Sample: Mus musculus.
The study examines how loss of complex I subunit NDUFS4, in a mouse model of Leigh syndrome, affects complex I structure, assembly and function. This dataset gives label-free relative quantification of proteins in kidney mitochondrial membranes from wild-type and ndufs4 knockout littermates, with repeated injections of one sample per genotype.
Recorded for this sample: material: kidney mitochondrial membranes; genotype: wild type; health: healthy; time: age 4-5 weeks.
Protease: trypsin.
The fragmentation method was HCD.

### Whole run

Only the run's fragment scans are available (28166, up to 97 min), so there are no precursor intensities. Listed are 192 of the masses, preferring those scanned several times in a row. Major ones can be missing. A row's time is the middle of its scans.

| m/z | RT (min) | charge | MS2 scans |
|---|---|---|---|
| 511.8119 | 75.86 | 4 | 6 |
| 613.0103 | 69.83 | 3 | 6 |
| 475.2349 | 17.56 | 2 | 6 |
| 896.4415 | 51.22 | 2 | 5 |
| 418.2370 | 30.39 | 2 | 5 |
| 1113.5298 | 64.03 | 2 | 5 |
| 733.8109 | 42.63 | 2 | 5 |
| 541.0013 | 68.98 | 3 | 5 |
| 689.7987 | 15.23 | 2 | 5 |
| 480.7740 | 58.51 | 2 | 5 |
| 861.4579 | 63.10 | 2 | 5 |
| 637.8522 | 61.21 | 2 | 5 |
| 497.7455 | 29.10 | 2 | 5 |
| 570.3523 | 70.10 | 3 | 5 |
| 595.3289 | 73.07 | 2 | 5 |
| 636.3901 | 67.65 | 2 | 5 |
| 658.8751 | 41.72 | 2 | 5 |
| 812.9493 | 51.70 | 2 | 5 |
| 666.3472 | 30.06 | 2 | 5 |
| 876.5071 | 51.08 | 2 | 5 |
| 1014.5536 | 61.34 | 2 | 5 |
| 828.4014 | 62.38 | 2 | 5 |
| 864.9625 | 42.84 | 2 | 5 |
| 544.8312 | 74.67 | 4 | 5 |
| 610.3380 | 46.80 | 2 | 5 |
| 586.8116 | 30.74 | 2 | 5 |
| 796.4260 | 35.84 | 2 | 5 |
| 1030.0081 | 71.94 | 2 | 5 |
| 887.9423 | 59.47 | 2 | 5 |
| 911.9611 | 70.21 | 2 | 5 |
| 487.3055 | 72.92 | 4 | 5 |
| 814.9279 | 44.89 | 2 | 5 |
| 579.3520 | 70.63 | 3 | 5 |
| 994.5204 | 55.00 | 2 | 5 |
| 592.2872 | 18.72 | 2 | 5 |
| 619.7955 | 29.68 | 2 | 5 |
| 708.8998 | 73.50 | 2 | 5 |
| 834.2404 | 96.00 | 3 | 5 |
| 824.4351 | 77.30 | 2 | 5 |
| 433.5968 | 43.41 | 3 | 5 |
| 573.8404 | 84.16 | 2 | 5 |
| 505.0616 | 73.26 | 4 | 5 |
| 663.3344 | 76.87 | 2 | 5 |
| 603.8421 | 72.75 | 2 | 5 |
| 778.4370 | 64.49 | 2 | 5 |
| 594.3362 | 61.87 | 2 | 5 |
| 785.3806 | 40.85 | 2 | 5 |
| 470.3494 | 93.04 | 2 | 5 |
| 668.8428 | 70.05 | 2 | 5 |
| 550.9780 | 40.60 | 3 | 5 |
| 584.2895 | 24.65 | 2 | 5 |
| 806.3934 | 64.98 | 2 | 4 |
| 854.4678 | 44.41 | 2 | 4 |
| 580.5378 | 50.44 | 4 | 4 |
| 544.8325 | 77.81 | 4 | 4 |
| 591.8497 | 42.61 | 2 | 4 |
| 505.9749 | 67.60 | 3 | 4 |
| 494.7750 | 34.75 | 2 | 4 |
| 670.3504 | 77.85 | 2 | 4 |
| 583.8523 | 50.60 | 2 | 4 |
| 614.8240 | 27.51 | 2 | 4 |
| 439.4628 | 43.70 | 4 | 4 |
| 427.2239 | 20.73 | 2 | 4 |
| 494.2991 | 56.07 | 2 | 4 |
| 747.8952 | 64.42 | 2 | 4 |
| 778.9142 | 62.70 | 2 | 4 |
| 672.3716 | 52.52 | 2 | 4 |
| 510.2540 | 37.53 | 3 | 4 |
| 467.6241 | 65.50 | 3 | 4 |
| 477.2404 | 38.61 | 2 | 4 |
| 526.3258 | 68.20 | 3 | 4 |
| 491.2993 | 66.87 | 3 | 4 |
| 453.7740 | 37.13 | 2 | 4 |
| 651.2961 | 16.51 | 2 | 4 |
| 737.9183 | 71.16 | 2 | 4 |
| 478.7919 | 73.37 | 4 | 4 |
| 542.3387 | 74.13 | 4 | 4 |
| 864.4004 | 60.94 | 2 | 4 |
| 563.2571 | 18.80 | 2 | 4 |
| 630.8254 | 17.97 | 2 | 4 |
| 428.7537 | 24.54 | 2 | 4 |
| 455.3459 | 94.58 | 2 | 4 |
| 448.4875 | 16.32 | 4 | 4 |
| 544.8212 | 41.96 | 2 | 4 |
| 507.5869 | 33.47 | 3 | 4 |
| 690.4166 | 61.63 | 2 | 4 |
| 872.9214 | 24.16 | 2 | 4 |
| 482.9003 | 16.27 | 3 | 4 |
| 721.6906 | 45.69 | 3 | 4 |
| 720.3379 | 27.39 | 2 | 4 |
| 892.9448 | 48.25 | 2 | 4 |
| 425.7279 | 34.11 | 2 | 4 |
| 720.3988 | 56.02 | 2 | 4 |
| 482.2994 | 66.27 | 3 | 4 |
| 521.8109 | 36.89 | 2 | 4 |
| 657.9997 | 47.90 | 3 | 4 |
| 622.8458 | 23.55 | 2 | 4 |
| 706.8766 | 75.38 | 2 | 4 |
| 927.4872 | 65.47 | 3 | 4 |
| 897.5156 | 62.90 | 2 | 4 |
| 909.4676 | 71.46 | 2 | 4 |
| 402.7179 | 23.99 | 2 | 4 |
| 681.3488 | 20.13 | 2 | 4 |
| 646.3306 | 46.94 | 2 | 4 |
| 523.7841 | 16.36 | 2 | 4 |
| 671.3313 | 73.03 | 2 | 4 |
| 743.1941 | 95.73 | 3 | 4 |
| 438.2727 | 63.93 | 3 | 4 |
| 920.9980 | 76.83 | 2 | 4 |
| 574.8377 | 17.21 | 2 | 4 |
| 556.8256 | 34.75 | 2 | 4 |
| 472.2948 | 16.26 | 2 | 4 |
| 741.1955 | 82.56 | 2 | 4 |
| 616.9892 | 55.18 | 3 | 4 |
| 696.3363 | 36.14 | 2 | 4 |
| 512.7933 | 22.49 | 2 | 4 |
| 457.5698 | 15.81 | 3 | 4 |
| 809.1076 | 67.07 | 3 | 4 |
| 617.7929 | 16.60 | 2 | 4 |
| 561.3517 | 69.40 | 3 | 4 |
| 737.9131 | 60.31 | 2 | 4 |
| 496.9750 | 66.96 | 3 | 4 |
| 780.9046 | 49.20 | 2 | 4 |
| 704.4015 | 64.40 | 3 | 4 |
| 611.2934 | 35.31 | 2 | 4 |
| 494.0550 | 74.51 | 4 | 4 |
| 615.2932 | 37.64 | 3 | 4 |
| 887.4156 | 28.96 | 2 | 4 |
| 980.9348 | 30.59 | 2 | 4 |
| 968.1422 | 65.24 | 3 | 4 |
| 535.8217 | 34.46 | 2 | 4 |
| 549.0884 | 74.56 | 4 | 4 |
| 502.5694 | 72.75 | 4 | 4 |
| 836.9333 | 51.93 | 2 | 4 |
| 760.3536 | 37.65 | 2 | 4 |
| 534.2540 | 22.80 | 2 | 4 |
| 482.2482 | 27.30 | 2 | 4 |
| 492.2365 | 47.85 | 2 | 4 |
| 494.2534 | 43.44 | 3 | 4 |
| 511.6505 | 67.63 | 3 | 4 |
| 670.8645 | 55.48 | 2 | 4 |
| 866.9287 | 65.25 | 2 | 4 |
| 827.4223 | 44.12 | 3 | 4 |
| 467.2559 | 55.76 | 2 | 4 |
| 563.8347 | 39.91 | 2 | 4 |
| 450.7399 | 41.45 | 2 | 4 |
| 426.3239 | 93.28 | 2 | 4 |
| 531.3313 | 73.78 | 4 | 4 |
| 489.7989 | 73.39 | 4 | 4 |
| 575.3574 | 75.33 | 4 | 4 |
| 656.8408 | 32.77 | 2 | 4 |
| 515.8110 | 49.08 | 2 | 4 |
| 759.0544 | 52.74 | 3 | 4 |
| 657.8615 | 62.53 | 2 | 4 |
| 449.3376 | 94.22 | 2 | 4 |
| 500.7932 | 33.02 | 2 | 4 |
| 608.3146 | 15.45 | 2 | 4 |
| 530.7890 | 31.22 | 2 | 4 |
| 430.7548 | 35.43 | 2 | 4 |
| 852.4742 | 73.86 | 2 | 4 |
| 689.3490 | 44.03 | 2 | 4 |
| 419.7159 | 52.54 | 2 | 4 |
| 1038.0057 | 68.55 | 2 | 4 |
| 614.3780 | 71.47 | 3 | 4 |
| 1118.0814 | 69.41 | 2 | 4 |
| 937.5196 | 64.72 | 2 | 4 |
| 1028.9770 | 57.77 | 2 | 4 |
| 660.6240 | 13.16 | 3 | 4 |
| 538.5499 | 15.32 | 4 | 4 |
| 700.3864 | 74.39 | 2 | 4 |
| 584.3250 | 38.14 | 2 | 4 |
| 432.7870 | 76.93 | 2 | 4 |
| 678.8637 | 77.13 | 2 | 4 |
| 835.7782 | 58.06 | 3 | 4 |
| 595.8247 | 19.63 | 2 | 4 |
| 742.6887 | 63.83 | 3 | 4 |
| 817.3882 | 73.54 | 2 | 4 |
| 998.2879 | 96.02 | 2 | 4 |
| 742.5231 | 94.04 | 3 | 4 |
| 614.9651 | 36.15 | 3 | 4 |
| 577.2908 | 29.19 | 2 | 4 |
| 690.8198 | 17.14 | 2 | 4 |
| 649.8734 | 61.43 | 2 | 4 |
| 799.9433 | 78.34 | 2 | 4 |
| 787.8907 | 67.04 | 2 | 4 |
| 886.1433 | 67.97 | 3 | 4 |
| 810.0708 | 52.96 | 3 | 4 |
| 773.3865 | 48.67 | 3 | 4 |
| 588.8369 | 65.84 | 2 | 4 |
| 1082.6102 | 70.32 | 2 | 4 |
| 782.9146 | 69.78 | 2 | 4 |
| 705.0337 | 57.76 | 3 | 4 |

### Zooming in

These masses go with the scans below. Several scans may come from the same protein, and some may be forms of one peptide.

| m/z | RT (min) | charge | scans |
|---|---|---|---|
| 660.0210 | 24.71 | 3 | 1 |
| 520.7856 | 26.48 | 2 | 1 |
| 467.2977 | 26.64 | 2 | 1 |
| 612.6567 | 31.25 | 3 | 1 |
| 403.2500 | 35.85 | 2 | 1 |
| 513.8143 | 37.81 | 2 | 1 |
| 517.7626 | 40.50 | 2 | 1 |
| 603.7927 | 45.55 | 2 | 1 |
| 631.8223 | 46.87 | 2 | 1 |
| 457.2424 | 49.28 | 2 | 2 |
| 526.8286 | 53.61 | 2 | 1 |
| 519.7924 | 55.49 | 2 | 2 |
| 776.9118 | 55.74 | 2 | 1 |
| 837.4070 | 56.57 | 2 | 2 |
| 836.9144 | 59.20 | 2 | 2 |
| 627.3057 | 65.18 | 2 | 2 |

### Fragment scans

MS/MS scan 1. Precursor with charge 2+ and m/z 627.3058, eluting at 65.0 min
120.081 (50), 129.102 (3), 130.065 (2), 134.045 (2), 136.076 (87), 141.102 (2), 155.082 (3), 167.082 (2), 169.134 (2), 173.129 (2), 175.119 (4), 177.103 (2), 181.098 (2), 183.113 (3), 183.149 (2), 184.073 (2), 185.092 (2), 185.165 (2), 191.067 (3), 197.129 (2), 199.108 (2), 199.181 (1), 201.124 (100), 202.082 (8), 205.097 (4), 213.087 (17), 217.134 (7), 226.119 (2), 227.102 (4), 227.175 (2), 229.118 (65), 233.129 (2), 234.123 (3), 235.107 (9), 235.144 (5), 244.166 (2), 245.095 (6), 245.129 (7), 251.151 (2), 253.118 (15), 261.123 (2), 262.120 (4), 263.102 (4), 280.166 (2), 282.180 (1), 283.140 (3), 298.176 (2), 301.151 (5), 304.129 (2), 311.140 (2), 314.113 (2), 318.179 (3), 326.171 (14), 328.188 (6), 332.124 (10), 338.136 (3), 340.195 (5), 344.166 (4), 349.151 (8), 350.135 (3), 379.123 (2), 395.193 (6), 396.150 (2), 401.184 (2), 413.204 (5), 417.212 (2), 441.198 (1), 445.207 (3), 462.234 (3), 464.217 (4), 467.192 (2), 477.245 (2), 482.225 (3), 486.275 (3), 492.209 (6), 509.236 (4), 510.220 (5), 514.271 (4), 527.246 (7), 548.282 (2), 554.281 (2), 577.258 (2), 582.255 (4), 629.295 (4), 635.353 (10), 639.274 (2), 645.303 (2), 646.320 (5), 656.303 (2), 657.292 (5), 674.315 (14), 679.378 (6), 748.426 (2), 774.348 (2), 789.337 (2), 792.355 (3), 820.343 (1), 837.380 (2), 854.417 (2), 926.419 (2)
Peptide candidates: not identified

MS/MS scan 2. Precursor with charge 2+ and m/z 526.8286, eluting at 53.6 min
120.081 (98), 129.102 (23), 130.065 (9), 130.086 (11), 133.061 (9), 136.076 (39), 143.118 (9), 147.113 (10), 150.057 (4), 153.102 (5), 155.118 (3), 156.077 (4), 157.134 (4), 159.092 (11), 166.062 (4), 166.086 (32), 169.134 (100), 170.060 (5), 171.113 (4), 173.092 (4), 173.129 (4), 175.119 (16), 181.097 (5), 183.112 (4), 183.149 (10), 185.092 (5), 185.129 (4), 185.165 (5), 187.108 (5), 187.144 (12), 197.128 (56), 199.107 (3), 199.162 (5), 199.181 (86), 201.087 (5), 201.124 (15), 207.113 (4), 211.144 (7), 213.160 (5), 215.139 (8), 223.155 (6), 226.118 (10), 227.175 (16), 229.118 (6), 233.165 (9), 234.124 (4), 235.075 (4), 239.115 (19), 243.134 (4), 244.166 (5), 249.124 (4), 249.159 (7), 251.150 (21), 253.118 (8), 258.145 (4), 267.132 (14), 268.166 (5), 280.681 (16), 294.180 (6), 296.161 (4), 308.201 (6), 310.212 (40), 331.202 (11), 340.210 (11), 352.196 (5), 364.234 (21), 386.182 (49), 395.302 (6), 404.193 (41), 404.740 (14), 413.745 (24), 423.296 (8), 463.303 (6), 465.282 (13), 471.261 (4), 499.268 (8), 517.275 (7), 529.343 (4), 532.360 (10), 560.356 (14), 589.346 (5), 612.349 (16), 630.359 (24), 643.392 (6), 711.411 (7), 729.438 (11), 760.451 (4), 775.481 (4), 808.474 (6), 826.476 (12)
Peptide candidates: {"LLPVLIHTF": 0.99}
Protein: Metaxin-1 (Mtx1, P47802)
Fragment assignments: 166.086 y1, 267.132 y2, 404.193 y3, 517.275 y4, 630.359 y5, 729.438 y6, 826.476 y7, 413.745 y7^2, 227.175 b2, 423.296 b4, 249.124 y2-18, 386.182 y3-18, 499.268 y4-18, 612.349 y5-18, 711.411 y6-18, 808.474 y7-18, 404.740 y7-18^2, 199.181 a2, 395.302 a4, 310.212 internal LPV, 352.196 internal IHT, 364.234 internal LIH, 463.303 internal VLIH, 465.282 internal LIHT, 560.356 internal PVLIH, 120.081 immonium F

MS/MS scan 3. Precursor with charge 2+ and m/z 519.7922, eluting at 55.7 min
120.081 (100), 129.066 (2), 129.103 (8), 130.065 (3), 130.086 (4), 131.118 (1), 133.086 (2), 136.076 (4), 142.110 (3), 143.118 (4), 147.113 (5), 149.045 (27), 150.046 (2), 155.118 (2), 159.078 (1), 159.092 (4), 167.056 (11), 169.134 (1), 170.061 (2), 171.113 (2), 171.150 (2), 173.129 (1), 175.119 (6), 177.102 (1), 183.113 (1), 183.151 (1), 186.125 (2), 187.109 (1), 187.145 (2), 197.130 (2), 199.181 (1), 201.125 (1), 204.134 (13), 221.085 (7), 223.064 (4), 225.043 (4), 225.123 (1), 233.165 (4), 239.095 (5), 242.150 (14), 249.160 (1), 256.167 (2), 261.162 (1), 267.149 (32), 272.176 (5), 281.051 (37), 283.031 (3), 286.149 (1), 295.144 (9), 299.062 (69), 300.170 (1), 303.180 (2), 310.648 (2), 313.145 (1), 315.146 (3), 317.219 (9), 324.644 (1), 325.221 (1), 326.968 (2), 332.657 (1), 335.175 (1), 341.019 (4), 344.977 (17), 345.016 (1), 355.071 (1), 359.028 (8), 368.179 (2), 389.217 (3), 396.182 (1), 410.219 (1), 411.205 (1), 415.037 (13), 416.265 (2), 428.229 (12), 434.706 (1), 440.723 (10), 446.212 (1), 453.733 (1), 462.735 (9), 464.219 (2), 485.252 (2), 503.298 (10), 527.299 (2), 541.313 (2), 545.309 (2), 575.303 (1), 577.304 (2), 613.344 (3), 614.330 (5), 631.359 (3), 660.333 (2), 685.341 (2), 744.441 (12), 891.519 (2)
Peptide candidates: none found

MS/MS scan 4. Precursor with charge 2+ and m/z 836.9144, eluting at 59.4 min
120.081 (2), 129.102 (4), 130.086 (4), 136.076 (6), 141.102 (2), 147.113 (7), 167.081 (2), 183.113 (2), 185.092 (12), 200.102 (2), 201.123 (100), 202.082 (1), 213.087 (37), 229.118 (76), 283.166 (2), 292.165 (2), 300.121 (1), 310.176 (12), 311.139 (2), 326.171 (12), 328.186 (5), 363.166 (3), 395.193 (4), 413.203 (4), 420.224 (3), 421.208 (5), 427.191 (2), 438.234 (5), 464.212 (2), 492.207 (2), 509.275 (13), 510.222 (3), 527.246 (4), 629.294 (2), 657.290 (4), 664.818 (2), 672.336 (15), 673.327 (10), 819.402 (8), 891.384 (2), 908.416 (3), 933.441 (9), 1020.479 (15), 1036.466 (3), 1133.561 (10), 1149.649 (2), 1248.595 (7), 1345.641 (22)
Peptide candidates: {"DLVPDLSNFYAQYK": 0.99}
Protein: Succinate dehydrogenase [ubiquinone] iron-sulfur subunit, mitochondrial (Sdhb, Q9CQA3)
Fragment assignments: 147.113 y1, 310.176 y2, 438.234 y3, 509.275 y4, 672.336 y5, 819.402 y6, 933.441 y7, 1020.479 y8, 1133.561 y9, 1248.595 y10, 1345.641 y11, 673.327 y11^2, 229.118 b2, 328.186 b3, 129.102 y1-18, 130.086 y1-17, 292.165 y2-18, 420.224 y3-18, 421.208 y3-17, 201.123 a2, 185.092 internal PD-28, 200.102 internal AQ, 202.082 internal SN, 213.087 internal PD, 311.139 internal FY, 326.171 internal PDL, 363.166 internal YAQ, 413.203 internal PDLS, 527.246 internal PDLSN, 120.081 immonium F, 136.076 immonium Y

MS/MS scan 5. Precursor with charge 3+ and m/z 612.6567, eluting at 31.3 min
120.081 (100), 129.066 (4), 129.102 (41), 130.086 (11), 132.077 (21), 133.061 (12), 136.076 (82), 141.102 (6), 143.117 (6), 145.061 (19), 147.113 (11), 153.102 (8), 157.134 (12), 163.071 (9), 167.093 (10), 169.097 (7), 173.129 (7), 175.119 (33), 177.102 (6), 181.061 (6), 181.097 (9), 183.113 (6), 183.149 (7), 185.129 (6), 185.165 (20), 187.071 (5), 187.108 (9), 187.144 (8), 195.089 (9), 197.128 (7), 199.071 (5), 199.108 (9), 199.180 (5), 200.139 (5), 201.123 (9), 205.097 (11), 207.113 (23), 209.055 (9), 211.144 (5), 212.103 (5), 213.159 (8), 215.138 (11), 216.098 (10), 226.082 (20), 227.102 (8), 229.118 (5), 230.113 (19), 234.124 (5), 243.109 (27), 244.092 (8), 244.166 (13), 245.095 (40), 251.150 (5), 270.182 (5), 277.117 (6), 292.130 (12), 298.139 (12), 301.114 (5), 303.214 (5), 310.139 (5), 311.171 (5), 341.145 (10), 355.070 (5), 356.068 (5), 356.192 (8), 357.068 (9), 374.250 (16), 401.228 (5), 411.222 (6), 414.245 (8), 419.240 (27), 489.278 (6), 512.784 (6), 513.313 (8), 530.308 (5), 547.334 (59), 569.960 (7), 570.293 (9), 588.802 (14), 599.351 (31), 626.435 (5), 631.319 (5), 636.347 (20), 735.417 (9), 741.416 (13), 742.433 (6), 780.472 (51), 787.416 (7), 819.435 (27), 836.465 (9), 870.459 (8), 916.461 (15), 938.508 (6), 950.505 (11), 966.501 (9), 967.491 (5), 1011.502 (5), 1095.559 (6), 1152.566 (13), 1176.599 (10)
Peptide candidates: {"RILTDYGFEGHPFRK": 0.99}
Protein: NADH dehydrogenase [ubiquinone] iron-sulfur protein 3, mitochondrial (Ndufs3, Q9DCT2)
Fragment assignments: 147.113 y1, 303.214 y2, 547.334 y4, 741.416 y6, 870.459 y7, 599.351 b5, 819.435 b7, 966.501 b8, 1152.566 b10, 129.102 y1-18, 130.086 y1-17, 530.308 y4-17, 938.508 a8, 401.228 internal PFR, 120.081 immonium F, 136.076 immonium Y

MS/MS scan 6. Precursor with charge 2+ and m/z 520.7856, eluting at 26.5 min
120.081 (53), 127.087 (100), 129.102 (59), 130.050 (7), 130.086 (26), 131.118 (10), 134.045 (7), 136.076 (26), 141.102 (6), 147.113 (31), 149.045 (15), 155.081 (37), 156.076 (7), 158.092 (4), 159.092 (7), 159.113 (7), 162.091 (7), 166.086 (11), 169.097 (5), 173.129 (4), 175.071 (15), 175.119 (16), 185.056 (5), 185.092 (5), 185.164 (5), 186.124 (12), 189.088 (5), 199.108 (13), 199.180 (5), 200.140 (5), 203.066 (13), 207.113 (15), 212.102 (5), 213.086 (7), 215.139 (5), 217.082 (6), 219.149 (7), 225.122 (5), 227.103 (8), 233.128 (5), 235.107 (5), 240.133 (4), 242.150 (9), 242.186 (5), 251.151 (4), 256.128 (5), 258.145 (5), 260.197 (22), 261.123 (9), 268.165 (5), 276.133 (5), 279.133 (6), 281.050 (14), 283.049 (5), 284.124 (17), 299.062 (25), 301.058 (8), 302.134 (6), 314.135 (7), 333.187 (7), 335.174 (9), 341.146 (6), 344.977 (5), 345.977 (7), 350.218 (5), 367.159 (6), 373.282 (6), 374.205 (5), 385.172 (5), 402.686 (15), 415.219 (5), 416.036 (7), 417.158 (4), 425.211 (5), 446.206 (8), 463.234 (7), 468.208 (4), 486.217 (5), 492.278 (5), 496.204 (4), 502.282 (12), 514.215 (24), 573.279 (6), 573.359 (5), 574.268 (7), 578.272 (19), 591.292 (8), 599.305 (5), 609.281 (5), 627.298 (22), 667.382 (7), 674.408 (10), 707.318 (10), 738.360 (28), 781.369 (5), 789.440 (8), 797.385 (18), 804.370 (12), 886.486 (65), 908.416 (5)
Peptide candidates: {"GPPDTAEIIK": 0.99}
Protein: Alpha-ketoglutarate dehydrogenase component 4 (Kgd4, Q9CQX8)
Fragment assignments: 147.113 y1, 260.197 y2, 373.282 y3, 573.359 y5, 674.408 y6, 789.440 y7, 886.486 y8, 492.278 y9^2, 155.081 b2, 367.159 b4, 468.208 b5, 781.369 b8, 129.102 y1-18, 130.086 y1-17, 242.186 y2-18, 127.087 a2, 284.124 internal TAE-18, 302.134 internal TAE, 314.135 internal PDT, 385.172 internal PDTA, 415.219 internal TAEI, 417.158 internal DTAE, 514.215 internal PDTAE, 627.298 internal PDTAEI

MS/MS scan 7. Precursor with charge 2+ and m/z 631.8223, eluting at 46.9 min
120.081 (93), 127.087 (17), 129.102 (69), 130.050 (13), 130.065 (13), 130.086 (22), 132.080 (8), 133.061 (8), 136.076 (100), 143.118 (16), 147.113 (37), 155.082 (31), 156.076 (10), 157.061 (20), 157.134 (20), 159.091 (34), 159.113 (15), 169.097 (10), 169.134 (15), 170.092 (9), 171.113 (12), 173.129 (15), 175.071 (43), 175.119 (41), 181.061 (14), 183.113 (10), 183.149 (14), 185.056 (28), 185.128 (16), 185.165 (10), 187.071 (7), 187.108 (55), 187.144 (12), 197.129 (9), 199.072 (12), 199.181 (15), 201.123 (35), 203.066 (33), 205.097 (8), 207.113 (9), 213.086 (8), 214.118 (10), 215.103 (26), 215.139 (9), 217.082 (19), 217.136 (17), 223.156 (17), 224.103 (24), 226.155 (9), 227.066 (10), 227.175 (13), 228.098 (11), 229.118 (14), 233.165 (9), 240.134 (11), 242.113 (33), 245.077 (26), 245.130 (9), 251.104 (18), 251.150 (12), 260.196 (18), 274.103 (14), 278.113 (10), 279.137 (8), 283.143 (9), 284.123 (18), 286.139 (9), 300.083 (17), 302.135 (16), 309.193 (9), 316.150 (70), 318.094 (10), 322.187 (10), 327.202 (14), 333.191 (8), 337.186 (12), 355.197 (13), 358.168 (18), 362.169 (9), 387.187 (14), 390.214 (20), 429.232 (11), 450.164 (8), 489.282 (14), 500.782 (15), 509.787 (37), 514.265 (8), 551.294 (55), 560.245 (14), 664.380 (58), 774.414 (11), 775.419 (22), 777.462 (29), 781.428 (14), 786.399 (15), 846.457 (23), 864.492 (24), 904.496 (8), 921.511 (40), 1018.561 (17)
Peptide candidates: {"EDPGSLLTQFR": 0.99}
Protein: Amino acid transporter heavy chain SLC3A2 (Slc3a2, P10852)
Fragment assignments: 175.119 y1, 322.187 y2, 551.294 y4, 664.380 y5, 777.462 y6, 864.492 y7, 921.511 y8, 1018.561 y9, 509.787 y9^2, 245.077 b2, 904.496 y8-17, 500.782 y9-18^2, 227.066 b2-18, 217.082 a2, 224.103 internal PGS-18, 242.113 internal PGS, 355.197 internal PGSL, 120.081 immonium F

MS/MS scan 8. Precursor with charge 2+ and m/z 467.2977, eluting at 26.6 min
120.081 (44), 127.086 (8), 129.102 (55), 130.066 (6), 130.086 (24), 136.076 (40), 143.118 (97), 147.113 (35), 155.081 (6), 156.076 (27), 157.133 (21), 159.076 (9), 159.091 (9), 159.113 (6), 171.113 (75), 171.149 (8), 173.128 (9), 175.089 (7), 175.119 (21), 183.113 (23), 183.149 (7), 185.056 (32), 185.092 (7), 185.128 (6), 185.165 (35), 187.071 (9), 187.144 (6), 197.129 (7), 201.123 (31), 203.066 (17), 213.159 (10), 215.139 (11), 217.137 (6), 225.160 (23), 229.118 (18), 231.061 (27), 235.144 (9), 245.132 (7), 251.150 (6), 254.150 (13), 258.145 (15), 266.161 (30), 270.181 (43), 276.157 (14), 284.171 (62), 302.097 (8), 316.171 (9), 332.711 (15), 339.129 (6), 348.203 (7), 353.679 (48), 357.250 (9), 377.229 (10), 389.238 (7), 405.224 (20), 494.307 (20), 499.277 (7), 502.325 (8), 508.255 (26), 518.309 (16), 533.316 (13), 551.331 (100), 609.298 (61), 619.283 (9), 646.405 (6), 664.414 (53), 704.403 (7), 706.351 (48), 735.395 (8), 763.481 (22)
Peptide candidates: {"GLVLGPIHK": 0.99}
Protein: Amino acid transporter heavy chain SLC3A2 (Slc3a2, P10852)
Fragment assignments: 147.113 y1, 284.171 y2, 494.307 y4, 551.331 y5, 664.414 y6, 332.711 y6^2, 763.481 y7, 171.113 b2, 270.181 b3, 129.102 y1-18, 130.086 y1-17, 266.161 y2-18, 143.118 a2, 348.203 internal PIH, 405.224 internal GPIH

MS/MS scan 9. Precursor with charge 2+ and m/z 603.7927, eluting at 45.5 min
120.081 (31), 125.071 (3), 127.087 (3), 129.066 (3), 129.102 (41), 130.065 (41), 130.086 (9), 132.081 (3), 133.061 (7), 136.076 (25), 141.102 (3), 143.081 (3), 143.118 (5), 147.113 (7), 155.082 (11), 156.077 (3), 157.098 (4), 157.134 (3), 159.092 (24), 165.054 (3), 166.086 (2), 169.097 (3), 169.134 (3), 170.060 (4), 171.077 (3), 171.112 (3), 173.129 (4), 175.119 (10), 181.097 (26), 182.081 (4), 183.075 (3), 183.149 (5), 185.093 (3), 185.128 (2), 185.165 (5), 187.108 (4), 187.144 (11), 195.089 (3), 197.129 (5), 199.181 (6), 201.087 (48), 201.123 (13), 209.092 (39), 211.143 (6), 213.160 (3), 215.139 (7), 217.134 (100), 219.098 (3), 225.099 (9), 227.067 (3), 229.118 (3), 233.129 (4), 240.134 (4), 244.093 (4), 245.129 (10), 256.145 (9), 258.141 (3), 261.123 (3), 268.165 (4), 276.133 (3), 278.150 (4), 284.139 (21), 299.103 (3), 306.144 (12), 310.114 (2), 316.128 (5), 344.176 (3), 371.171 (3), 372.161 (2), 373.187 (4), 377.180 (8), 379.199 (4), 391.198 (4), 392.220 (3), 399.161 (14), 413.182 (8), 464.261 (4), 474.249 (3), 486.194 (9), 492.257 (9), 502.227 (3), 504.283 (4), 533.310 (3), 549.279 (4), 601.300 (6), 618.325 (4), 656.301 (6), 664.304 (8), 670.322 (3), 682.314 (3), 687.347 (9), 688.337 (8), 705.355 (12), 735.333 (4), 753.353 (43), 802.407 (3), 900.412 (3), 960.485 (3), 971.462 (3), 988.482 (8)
Peptide candidates: {"KFDLNSPWEA": 0.99}
Protein: NADH dehydrogenase [ubiquinone] iron-sulfur protein 3, mitochondrial (Ndufs3, Q9DCT2)
Fragment assignments: 219.098 y2, 502.227 y4, 391.198 b3, 504.283 b4, 618.325 b5, 705.355 b6, 802.407 b7, 988.482 b8, 201.087 y2-18, 373.187 b3-18, 601.300 b5-17, 687.347 b6-18, 688.337 b6-17, 344.176 b6-18^2, 971.462 b8-17, 120.081 immonium F, 159.092 immonium W

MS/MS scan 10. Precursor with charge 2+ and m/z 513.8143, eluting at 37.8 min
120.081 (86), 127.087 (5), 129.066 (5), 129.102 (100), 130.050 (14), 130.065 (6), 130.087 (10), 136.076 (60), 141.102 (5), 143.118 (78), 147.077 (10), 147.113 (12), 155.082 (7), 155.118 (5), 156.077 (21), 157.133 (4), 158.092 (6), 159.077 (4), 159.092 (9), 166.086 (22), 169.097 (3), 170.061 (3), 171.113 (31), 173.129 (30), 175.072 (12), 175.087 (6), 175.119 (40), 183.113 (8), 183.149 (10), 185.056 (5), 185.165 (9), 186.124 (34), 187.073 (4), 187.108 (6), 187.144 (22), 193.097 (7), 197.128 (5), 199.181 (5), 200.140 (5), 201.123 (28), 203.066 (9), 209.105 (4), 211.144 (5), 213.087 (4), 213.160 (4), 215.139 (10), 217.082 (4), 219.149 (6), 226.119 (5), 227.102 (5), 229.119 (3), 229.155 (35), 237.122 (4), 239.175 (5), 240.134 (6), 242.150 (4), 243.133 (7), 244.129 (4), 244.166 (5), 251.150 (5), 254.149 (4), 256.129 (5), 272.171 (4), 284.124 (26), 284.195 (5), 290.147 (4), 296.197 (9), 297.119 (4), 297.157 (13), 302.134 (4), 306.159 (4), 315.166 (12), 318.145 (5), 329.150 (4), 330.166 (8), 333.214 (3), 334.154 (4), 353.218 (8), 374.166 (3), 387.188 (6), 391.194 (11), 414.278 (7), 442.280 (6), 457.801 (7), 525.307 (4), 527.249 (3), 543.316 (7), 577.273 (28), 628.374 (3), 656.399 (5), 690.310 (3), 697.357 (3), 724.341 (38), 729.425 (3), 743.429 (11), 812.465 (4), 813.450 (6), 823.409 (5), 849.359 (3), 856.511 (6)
Peptide candidates: {"AVISLEGKPL": 0.85}
Protein: Cofilin-1 (Cfl1, P18760)
Fragment assignments: 229.155 y2, 414.278 y4, 543.316 y5, 656.399 y6, 743.429 y7, 856.511 y8, 171.113 b2, 284.195 b3, 211.144 y2-18, 525.307 y5-18, 353.218 b4-18, 143.118 a2

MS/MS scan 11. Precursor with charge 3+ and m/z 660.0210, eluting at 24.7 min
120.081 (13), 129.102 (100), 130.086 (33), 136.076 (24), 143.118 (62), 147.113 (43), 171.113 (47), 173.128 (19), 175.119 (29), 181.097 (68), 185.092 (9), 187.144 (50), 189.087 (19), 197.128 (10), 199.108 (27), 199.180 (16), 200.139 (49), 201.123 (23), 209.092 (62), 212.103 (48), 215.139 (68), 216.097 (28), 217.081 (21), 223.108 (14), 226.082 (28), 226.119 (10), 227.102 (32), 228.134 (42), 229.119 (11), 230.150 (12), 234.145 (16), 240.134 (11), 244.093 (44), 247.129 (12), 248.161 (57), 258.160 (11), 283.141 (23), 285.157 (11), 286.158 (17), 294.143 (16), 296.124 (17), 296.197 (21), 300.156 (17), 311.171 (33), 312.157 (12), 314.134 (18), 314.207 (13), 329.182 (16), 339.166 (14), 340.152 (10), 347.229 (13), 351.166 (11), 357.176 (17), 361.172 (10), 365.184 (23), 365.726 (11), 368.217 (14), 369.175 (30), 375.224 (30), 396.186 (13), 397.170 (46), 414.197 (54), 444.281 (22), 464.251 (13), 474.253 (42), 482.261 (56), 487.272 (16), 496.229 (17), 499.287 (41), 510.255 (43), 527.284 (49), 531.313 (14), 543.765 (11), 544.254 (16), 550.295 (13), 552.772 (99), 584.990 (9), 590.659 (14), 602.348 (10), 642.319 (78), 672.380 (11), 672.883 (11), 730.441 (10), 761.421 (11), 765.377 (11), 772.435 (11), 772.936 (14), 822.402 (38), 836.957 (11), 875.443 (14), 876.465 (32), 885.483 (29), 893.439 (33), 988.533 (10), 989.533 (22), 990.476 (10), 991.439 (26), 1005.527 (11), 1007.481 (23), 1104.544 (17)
Peptide candidates: {"[-17.0265]-QPPESLKLEAGDKKPETK": 0.99}
Protein: NADH dehydrogenase [ubiquinone] iron-sulfur protein 3, mitochondrial (Ndufs3, Q9DCT2)
Fragment assignments: 147.113 y1, 248.161 y2, 474.253 y4, 602.348 y5, 730.441 y6, 365.726 y6^2, 487.272 y9^2, 672.380 y12^2, 772.435 y14^2, 836.957 y15^2, 885.483 y16^2, 590.659 y16^3, 209.092 b2, 1005.527 b9, 129.102 y1-18, 130.086 y1-17, 230.150 y2-18, 229.119 y4-17^2, 181.097 a2, 989.533 prec^2, 672.883 y12^2 13C, 772.936 y14^2 13C
Probable co-eluting peptide: ISQLDTQSPVTK, 2+, precursor 658.86. Ions: 201.123 b2, 329.182 b3, 347.229 y3, 444.281 y4, 531.313 y5, 875.443 y8, 988.533 y9

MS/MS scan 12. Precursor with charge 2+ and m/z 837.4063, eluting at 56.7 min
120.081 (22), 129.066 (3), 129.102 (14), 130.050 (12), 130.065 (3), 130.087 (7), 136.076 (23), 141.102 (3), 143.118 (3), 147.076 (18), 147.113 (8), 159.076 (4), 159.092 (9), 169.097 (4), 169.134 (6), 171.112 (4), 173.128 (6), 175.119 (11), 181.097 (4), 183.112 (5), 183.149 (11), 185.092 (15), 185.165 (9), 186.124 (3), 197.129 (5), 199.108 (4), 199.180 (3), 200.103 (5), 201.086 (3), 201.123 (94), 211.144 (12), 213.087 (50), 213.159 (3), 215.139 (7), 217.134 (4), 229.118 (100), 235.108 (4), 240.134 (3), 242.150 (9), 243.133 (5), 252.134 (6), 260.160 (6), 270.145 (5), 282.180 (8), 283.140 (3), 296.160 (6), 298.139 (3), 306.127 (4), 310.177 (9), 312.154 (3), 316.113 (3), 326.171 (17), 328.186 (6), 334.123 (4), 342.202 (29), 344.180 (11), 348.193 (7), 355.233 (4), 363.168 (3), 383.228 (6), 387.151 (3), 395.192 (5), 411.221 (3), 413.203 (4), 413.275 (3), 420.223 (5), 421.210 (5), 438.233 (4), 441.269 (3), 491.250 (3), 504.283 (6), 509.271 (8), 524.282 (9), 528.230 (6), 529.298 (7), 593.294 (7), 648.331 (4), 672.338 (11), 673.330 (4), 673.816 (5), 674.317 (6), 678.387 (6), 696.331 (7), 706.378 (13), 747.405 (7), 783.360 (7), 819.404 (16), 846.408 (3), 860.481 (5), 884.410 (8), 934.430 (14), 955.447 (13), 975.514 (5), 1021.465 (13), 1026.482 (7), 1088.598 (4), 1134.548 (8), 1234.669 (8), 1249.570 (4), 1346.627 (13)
Relative to scan 4, this peptide measures about 0.98 Da heavier. The peaks in common include scan 4's b2, b3, y1, y2, y3, y4, y5 and y6. Shifted by that mass: scan 4's y7 to 934.430, y8 to 1021.465, y9 to 1134.548, y10 to 1249.570, y11 to 1346.627.
Peptide candidates: {"DLVPDLSN[+0.9840]FYAQYK": 0.99}
Protein: Succinate dehydrogenase [ubiquinone] iron-sulfur subunit, mitochondrial (Sdhb, Q9CQA3)
Fragment assignments: 147.113 y1, 310.177 y2, 438.233 y3, 509.271 y4, 672.338 y5, 819.404 y6, 934.430 y7, 1021.465 y8, 1134.548 y9, 1249.570 y10, 1346.627 y11, 673.816 y11^2, 229.118 b2, 328.186 b3, 129.102 y1-18, 130.087 y1-17, 420.223 y3-18, 421.210 y3-17, 201.123 a2, 312.154 internal VPD, 326.171 internal PDL, 363.168 internal YAQ, 413.203 internal PDLS, 528.230 internal PDLSN[+0.9840], 120.081 immonium F, 136.076 immonium Y, 674.317 y11^2 13C

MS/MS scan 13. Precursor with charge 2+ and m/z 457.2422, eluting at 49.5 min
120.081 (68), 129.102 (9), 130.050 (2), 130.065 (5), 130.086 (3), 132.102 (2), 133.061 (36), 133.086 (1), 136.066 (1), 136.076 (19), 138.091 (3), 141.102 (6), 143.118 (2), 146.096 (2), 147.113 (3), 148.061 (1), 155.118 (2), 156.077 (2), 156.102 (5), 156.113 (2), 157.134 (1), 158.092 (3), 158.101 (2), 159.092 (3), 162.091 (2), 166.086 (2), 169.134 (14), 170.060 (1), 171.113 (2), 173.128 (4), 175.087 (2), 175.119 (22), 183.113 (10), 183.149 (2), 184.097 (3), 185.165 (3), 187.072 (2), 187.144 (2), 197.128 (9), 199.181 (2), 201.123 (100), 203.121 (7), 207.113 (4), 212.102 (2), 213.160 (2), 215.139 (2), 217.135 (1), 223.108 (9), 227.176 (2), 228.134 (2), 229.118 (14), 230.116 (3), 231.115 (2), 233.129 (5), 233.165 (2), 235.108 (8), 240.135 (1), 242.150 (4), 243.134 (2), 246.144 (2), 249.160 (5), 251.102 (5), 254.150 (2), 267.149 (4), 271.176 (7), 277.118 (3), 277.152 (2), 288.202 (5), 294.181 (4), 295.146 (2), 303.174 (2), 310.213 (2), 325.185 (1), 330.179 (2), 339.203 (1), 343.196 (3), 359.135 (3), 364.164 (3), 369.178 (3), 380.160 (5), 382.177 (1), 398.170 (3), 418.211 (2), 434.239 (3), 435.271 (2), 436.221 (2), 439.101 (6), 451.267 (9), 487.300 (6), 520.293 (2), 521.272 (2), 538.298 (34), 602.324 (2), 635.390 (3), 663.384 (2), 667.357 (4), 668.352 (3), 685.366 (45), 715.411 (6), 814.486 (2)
Peptide candidates: {"DLFSYIR": 0.99}
Protein: Amino acid transporter heavy chain SLC3A2 (Slc3a2, P10852)
Fragment assignments: 175.119 y1, 288.202 y2, 451.267 y3, 538.298 y4, 685.366 y5, 229.118 b2, 158.092 y1-17, 271.176 y2-17, 434.239 y3-17, 520.293 y4-18, 521.272 y4-17, 667.357 y5-18, 201.123 a2, 207.113 internal FS-28, 223.108 internal SY-28, 235.108 internal FS, 249.160 internal YI-28, 251.102 internal SY, 277.152 internal YI, 380.160 internal FSY-18, 398.170 internal FSY, 120.081 immonium F, 136.076 immonium Y

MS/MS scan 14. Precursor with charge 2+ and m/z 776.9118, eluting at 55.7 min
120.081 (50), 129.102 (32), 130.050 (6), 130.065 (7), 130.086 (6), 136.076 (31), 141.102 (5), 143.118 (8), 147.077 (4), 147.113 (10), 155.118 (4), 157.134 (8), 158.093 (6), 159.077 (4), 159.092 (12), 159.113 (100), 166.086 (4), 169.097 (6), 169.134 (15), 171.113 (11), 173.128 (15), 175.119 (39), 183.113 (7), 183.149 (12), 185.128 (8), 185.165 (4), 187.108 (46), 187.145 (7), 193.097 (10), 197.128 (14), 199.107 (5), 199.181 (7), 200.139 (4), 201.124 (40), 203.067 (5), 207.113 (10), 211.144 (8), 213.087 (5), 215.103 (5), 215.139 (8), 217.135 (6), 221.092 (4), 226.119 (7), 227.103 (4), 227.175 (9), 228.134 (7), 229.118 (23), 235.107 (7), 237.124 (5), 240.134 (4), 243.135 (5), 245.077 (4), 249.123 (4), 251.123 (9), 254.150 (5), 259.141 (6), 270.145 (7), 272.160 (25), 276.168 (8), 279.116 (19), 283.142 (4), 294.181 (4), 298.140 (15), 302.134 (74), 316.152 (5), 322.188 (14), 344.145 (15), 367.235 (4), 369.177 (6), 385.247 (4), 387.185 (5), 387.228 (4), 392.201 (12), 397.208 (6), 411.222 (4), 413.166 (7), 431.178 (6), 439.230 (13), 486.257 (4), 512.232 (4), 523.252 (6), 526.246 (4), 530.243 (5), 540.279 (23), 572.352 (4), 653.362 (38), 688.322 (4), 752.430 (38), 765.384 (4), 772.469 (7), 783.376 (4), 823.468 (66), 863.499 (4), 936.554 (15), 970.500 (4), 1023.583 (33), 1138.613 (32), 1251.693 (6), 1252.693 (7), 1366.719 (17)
Peptide candidates: {"SVDLDSLAVLTYTR": 0.99}
Protein: Metaxin-1 (Mtx1, P47802)
Fragment assignments: 175.119 y1, 276.168 y2, 439.230 y3, 540.279 y4, 653.362 y5, 752.430 y6, 823.468 y7, 936.554 y8, 1023.583 y9, 1138.613 y10, 1251.693 y11, 1366.719 y12, 187.108 b2, 302.134 b3, 530.243 b5, 158.093 y1-17, 259.141 y2-17, 523.252 y4-17, 169.097 b2-18, 397.208 b4-18, 512.232 b5-18, 159.113 a2, 143.118 internal AV-28, 157.134 internal LA-28, 171.113 internal AV, 173.128 internal SL-28, 183.113 internal SL-18, 185.128 internal LA, 187.145 internal LT-28, 197.128 internal LT-18, 201.124 internal SL, 203.067 internal DS, 215.103 internal VD, 215.139 internal LT, 229.118 internal DL, 254.150 internal SLA-18, 272.160 internal SLA, 298.140 internal LDS-18, 316.152 internal LDS, 344.145 internal DLD, 385.247 internal AVLT, 387.185 internal DSLA, 431.178 internal DLDS, 136.076 immonium Y, 1252.693 y11 13C

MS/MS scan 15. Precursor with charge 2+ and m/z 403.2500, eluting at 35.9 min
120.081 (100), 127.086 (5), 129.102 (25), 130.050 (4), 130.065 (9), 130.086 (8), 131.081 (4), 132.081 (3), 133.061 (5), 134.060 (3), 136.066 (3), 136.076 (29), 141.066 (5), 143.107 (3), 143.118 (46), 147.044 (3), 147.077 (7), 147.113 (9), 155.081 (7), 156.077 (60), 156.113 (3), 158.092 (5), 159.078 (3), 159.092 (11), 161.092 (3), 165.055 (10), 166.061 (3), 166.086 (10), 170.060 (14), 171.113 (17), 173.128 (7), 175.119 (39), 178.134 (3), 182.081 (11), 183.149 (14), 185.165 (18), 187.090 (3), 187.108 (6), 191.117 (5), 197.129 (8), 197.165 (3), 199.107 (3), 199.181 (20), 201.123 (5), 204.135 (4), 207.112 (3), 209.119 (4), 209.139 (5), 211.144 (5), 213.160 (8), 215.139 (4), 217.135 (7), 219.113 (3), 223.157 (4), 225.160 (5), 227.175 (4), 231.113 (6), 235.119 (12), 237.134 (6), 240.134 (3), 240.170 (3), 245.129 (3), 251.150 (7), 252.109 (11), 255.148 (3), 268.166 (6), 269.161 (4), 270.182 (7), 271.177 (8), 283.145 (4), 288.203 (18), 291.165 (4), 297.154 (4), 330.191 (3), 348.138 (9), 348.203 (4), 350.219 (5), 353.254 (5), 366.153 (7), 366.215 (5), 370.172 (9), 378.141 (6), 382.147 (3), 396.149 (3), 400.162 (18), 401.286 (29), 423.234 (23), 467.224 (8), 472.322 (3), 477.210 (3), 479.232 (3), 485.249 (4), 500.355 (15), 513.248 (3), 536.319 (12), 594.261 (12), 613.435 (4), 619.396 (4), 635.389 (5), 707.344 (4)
Relative to scan 8, this peptide measures about 128.10 Da lighter. The peaks in common include scan 8's b2 and b3. Shifted by that mass: that scan's y2 to 156.077 (y1 here), y4 to 366.215 (y3 here), y5 to 423.234 (y4 here), y6 to 536.319 (y5 here), y7 to 635.389 (y6 here).
Peptide candidates: {"GLVLGPIH": 0.99}
Protein: Amino acid transporter heavy chain SLC3A2 (Slc3a2, P10852)
Fragment assignments: 156.077 y1, 269.161 y2, 366.215 y3, 423.234 y4, 536.319 y5, 635.389 y6, 171.113 b2, 270.182 b3, 251.150 y2-18, 348.203 y3-18, 143.118 a2

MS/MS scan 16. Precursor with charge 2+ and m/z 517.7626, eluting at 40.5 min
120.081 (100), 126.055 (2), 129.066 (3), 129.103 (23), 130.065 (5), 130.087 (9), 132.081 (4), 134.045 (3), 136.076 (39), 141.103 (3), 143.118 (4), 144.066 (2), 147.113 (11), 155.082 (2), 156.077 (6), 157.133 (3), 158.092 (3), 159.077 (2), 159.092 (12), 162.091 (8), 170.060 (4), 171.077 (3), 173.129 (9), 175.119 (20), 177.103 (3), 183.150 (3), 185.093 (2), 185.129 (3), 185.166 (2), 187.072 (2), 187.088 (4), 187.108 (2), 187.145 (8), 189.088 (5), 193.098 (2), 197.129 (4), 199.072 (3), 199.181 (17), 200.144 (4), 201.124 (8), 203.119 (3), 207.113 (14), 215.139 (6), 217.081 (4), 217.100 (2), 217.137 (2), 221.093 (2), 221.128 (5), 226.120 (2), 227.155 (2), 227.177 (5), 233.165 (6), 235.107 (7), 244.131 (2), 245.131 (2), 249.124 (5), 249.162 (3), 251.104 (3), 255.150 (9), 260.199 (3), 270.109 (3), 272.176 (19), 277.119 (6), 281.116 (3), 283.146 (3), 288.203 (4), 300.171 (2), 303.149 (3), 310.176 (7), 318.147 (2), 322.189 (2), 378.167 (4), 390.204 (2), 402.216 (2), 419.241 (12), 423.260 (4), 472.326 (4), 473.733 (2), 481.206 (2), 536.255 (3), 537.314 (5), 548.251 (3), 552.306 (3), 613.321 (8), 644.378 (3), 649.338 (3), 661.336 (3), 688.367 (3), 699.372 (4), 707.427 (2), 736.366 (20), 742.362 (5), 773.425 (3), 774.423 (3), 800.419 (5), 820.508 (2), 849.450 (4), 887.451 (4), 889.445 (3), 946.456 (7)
Peptide candidates: {"FSTFELYK": 0.99}
Protein: Mitochondrial 2-oxodicarboxylate carrier (Slc25a21, Q8BZ09)
Fragment assignments: 147.113 y1, 310.176 y2, 423.260 y3, 552.306 y4, 699.372 y5, 800.419 y6, 887.451 y7, 235.107 b2, 129.103 y1-18, 130.087 y1-17, 217.100 b2-18, 318.147 b3-18, 207.113 a2, 378.167 internal TFE, 390.204 internal FEL, 120.081 immonium F, 136.076 immonium Y
Probable co-eluting peptide: ILTDYGFEGHPFR, 3+, precursor 517.92. Ions: 175.119 y1, 227.177 b2, 322.189 y2, 419.241 y3, 613.321 y5, 742.362 y6, 946.456 y8

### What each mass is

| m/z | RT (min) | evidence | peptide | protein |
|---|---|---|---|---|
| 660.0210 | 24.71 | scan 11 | [-17.0265]-QPPESLKLEAGDKKPETK | Ndufs3 |
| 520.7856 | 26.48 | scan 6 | GPPDTAEIIK | Kgd4 |
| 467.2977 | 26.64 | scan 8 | GLVLGPIHK | Slc3a2 |
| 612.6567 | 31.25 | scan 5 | RILTDYGFEGHPFRK | Ndufs3 |
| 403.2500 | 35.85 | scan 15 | GLVLGPIH | Slc3a2 |
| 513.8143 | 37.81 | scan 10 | AVISLEGKPL | Cfl1 |
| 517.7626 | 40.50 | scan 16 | FSTFELYK | Slc25a21 |
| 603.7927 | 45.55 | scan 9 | KFDLNSPWEA | Ndufs3 |
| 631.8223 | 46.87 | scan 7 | EDPGSLLTQFR | Slc3a2 |
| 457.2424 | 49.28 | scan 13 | DLFSYIR | Slc3a2 |
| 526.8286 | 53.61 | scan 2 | LLPVLIHTF | Mtx1 |
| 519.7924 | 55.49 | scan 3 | not assigned | - |
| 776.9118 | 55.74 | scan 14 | SVDLDSLAVLTYTR | Mtx1 |
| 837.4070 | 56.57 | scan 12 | DLVPDLSN[+0.9840]FYAQYK | Sdhb |
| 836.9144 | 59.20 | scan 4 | DLVPDLSNFYAQYK | Sdhb |
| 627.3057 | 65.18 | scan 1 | not assigned | - |

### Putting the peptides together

- Scans 2 and 14: 2 peptides of Metaxin-1 (Mtx1, P47802). These scans cover residues 18-31 and 104-112 of its 317 residues.
- Scans 5, 9 and 11: 3 peptides of NADH dehydrogenase [ubiquinone] iron-sulfur protein 3, mitochondrial (Ndufs3, Q9DCT2). These scans cover residues 185-199, 231-240 and 246-263 of its 263 residues.
- Scans 7, 8, 13 and 15: 4 peptides of Amino acid transporter heavy chain SLC3A2 (Slc3a2, P10852). These scans cover residues 151-159, 407-417 and 442-448 of its 526 residues.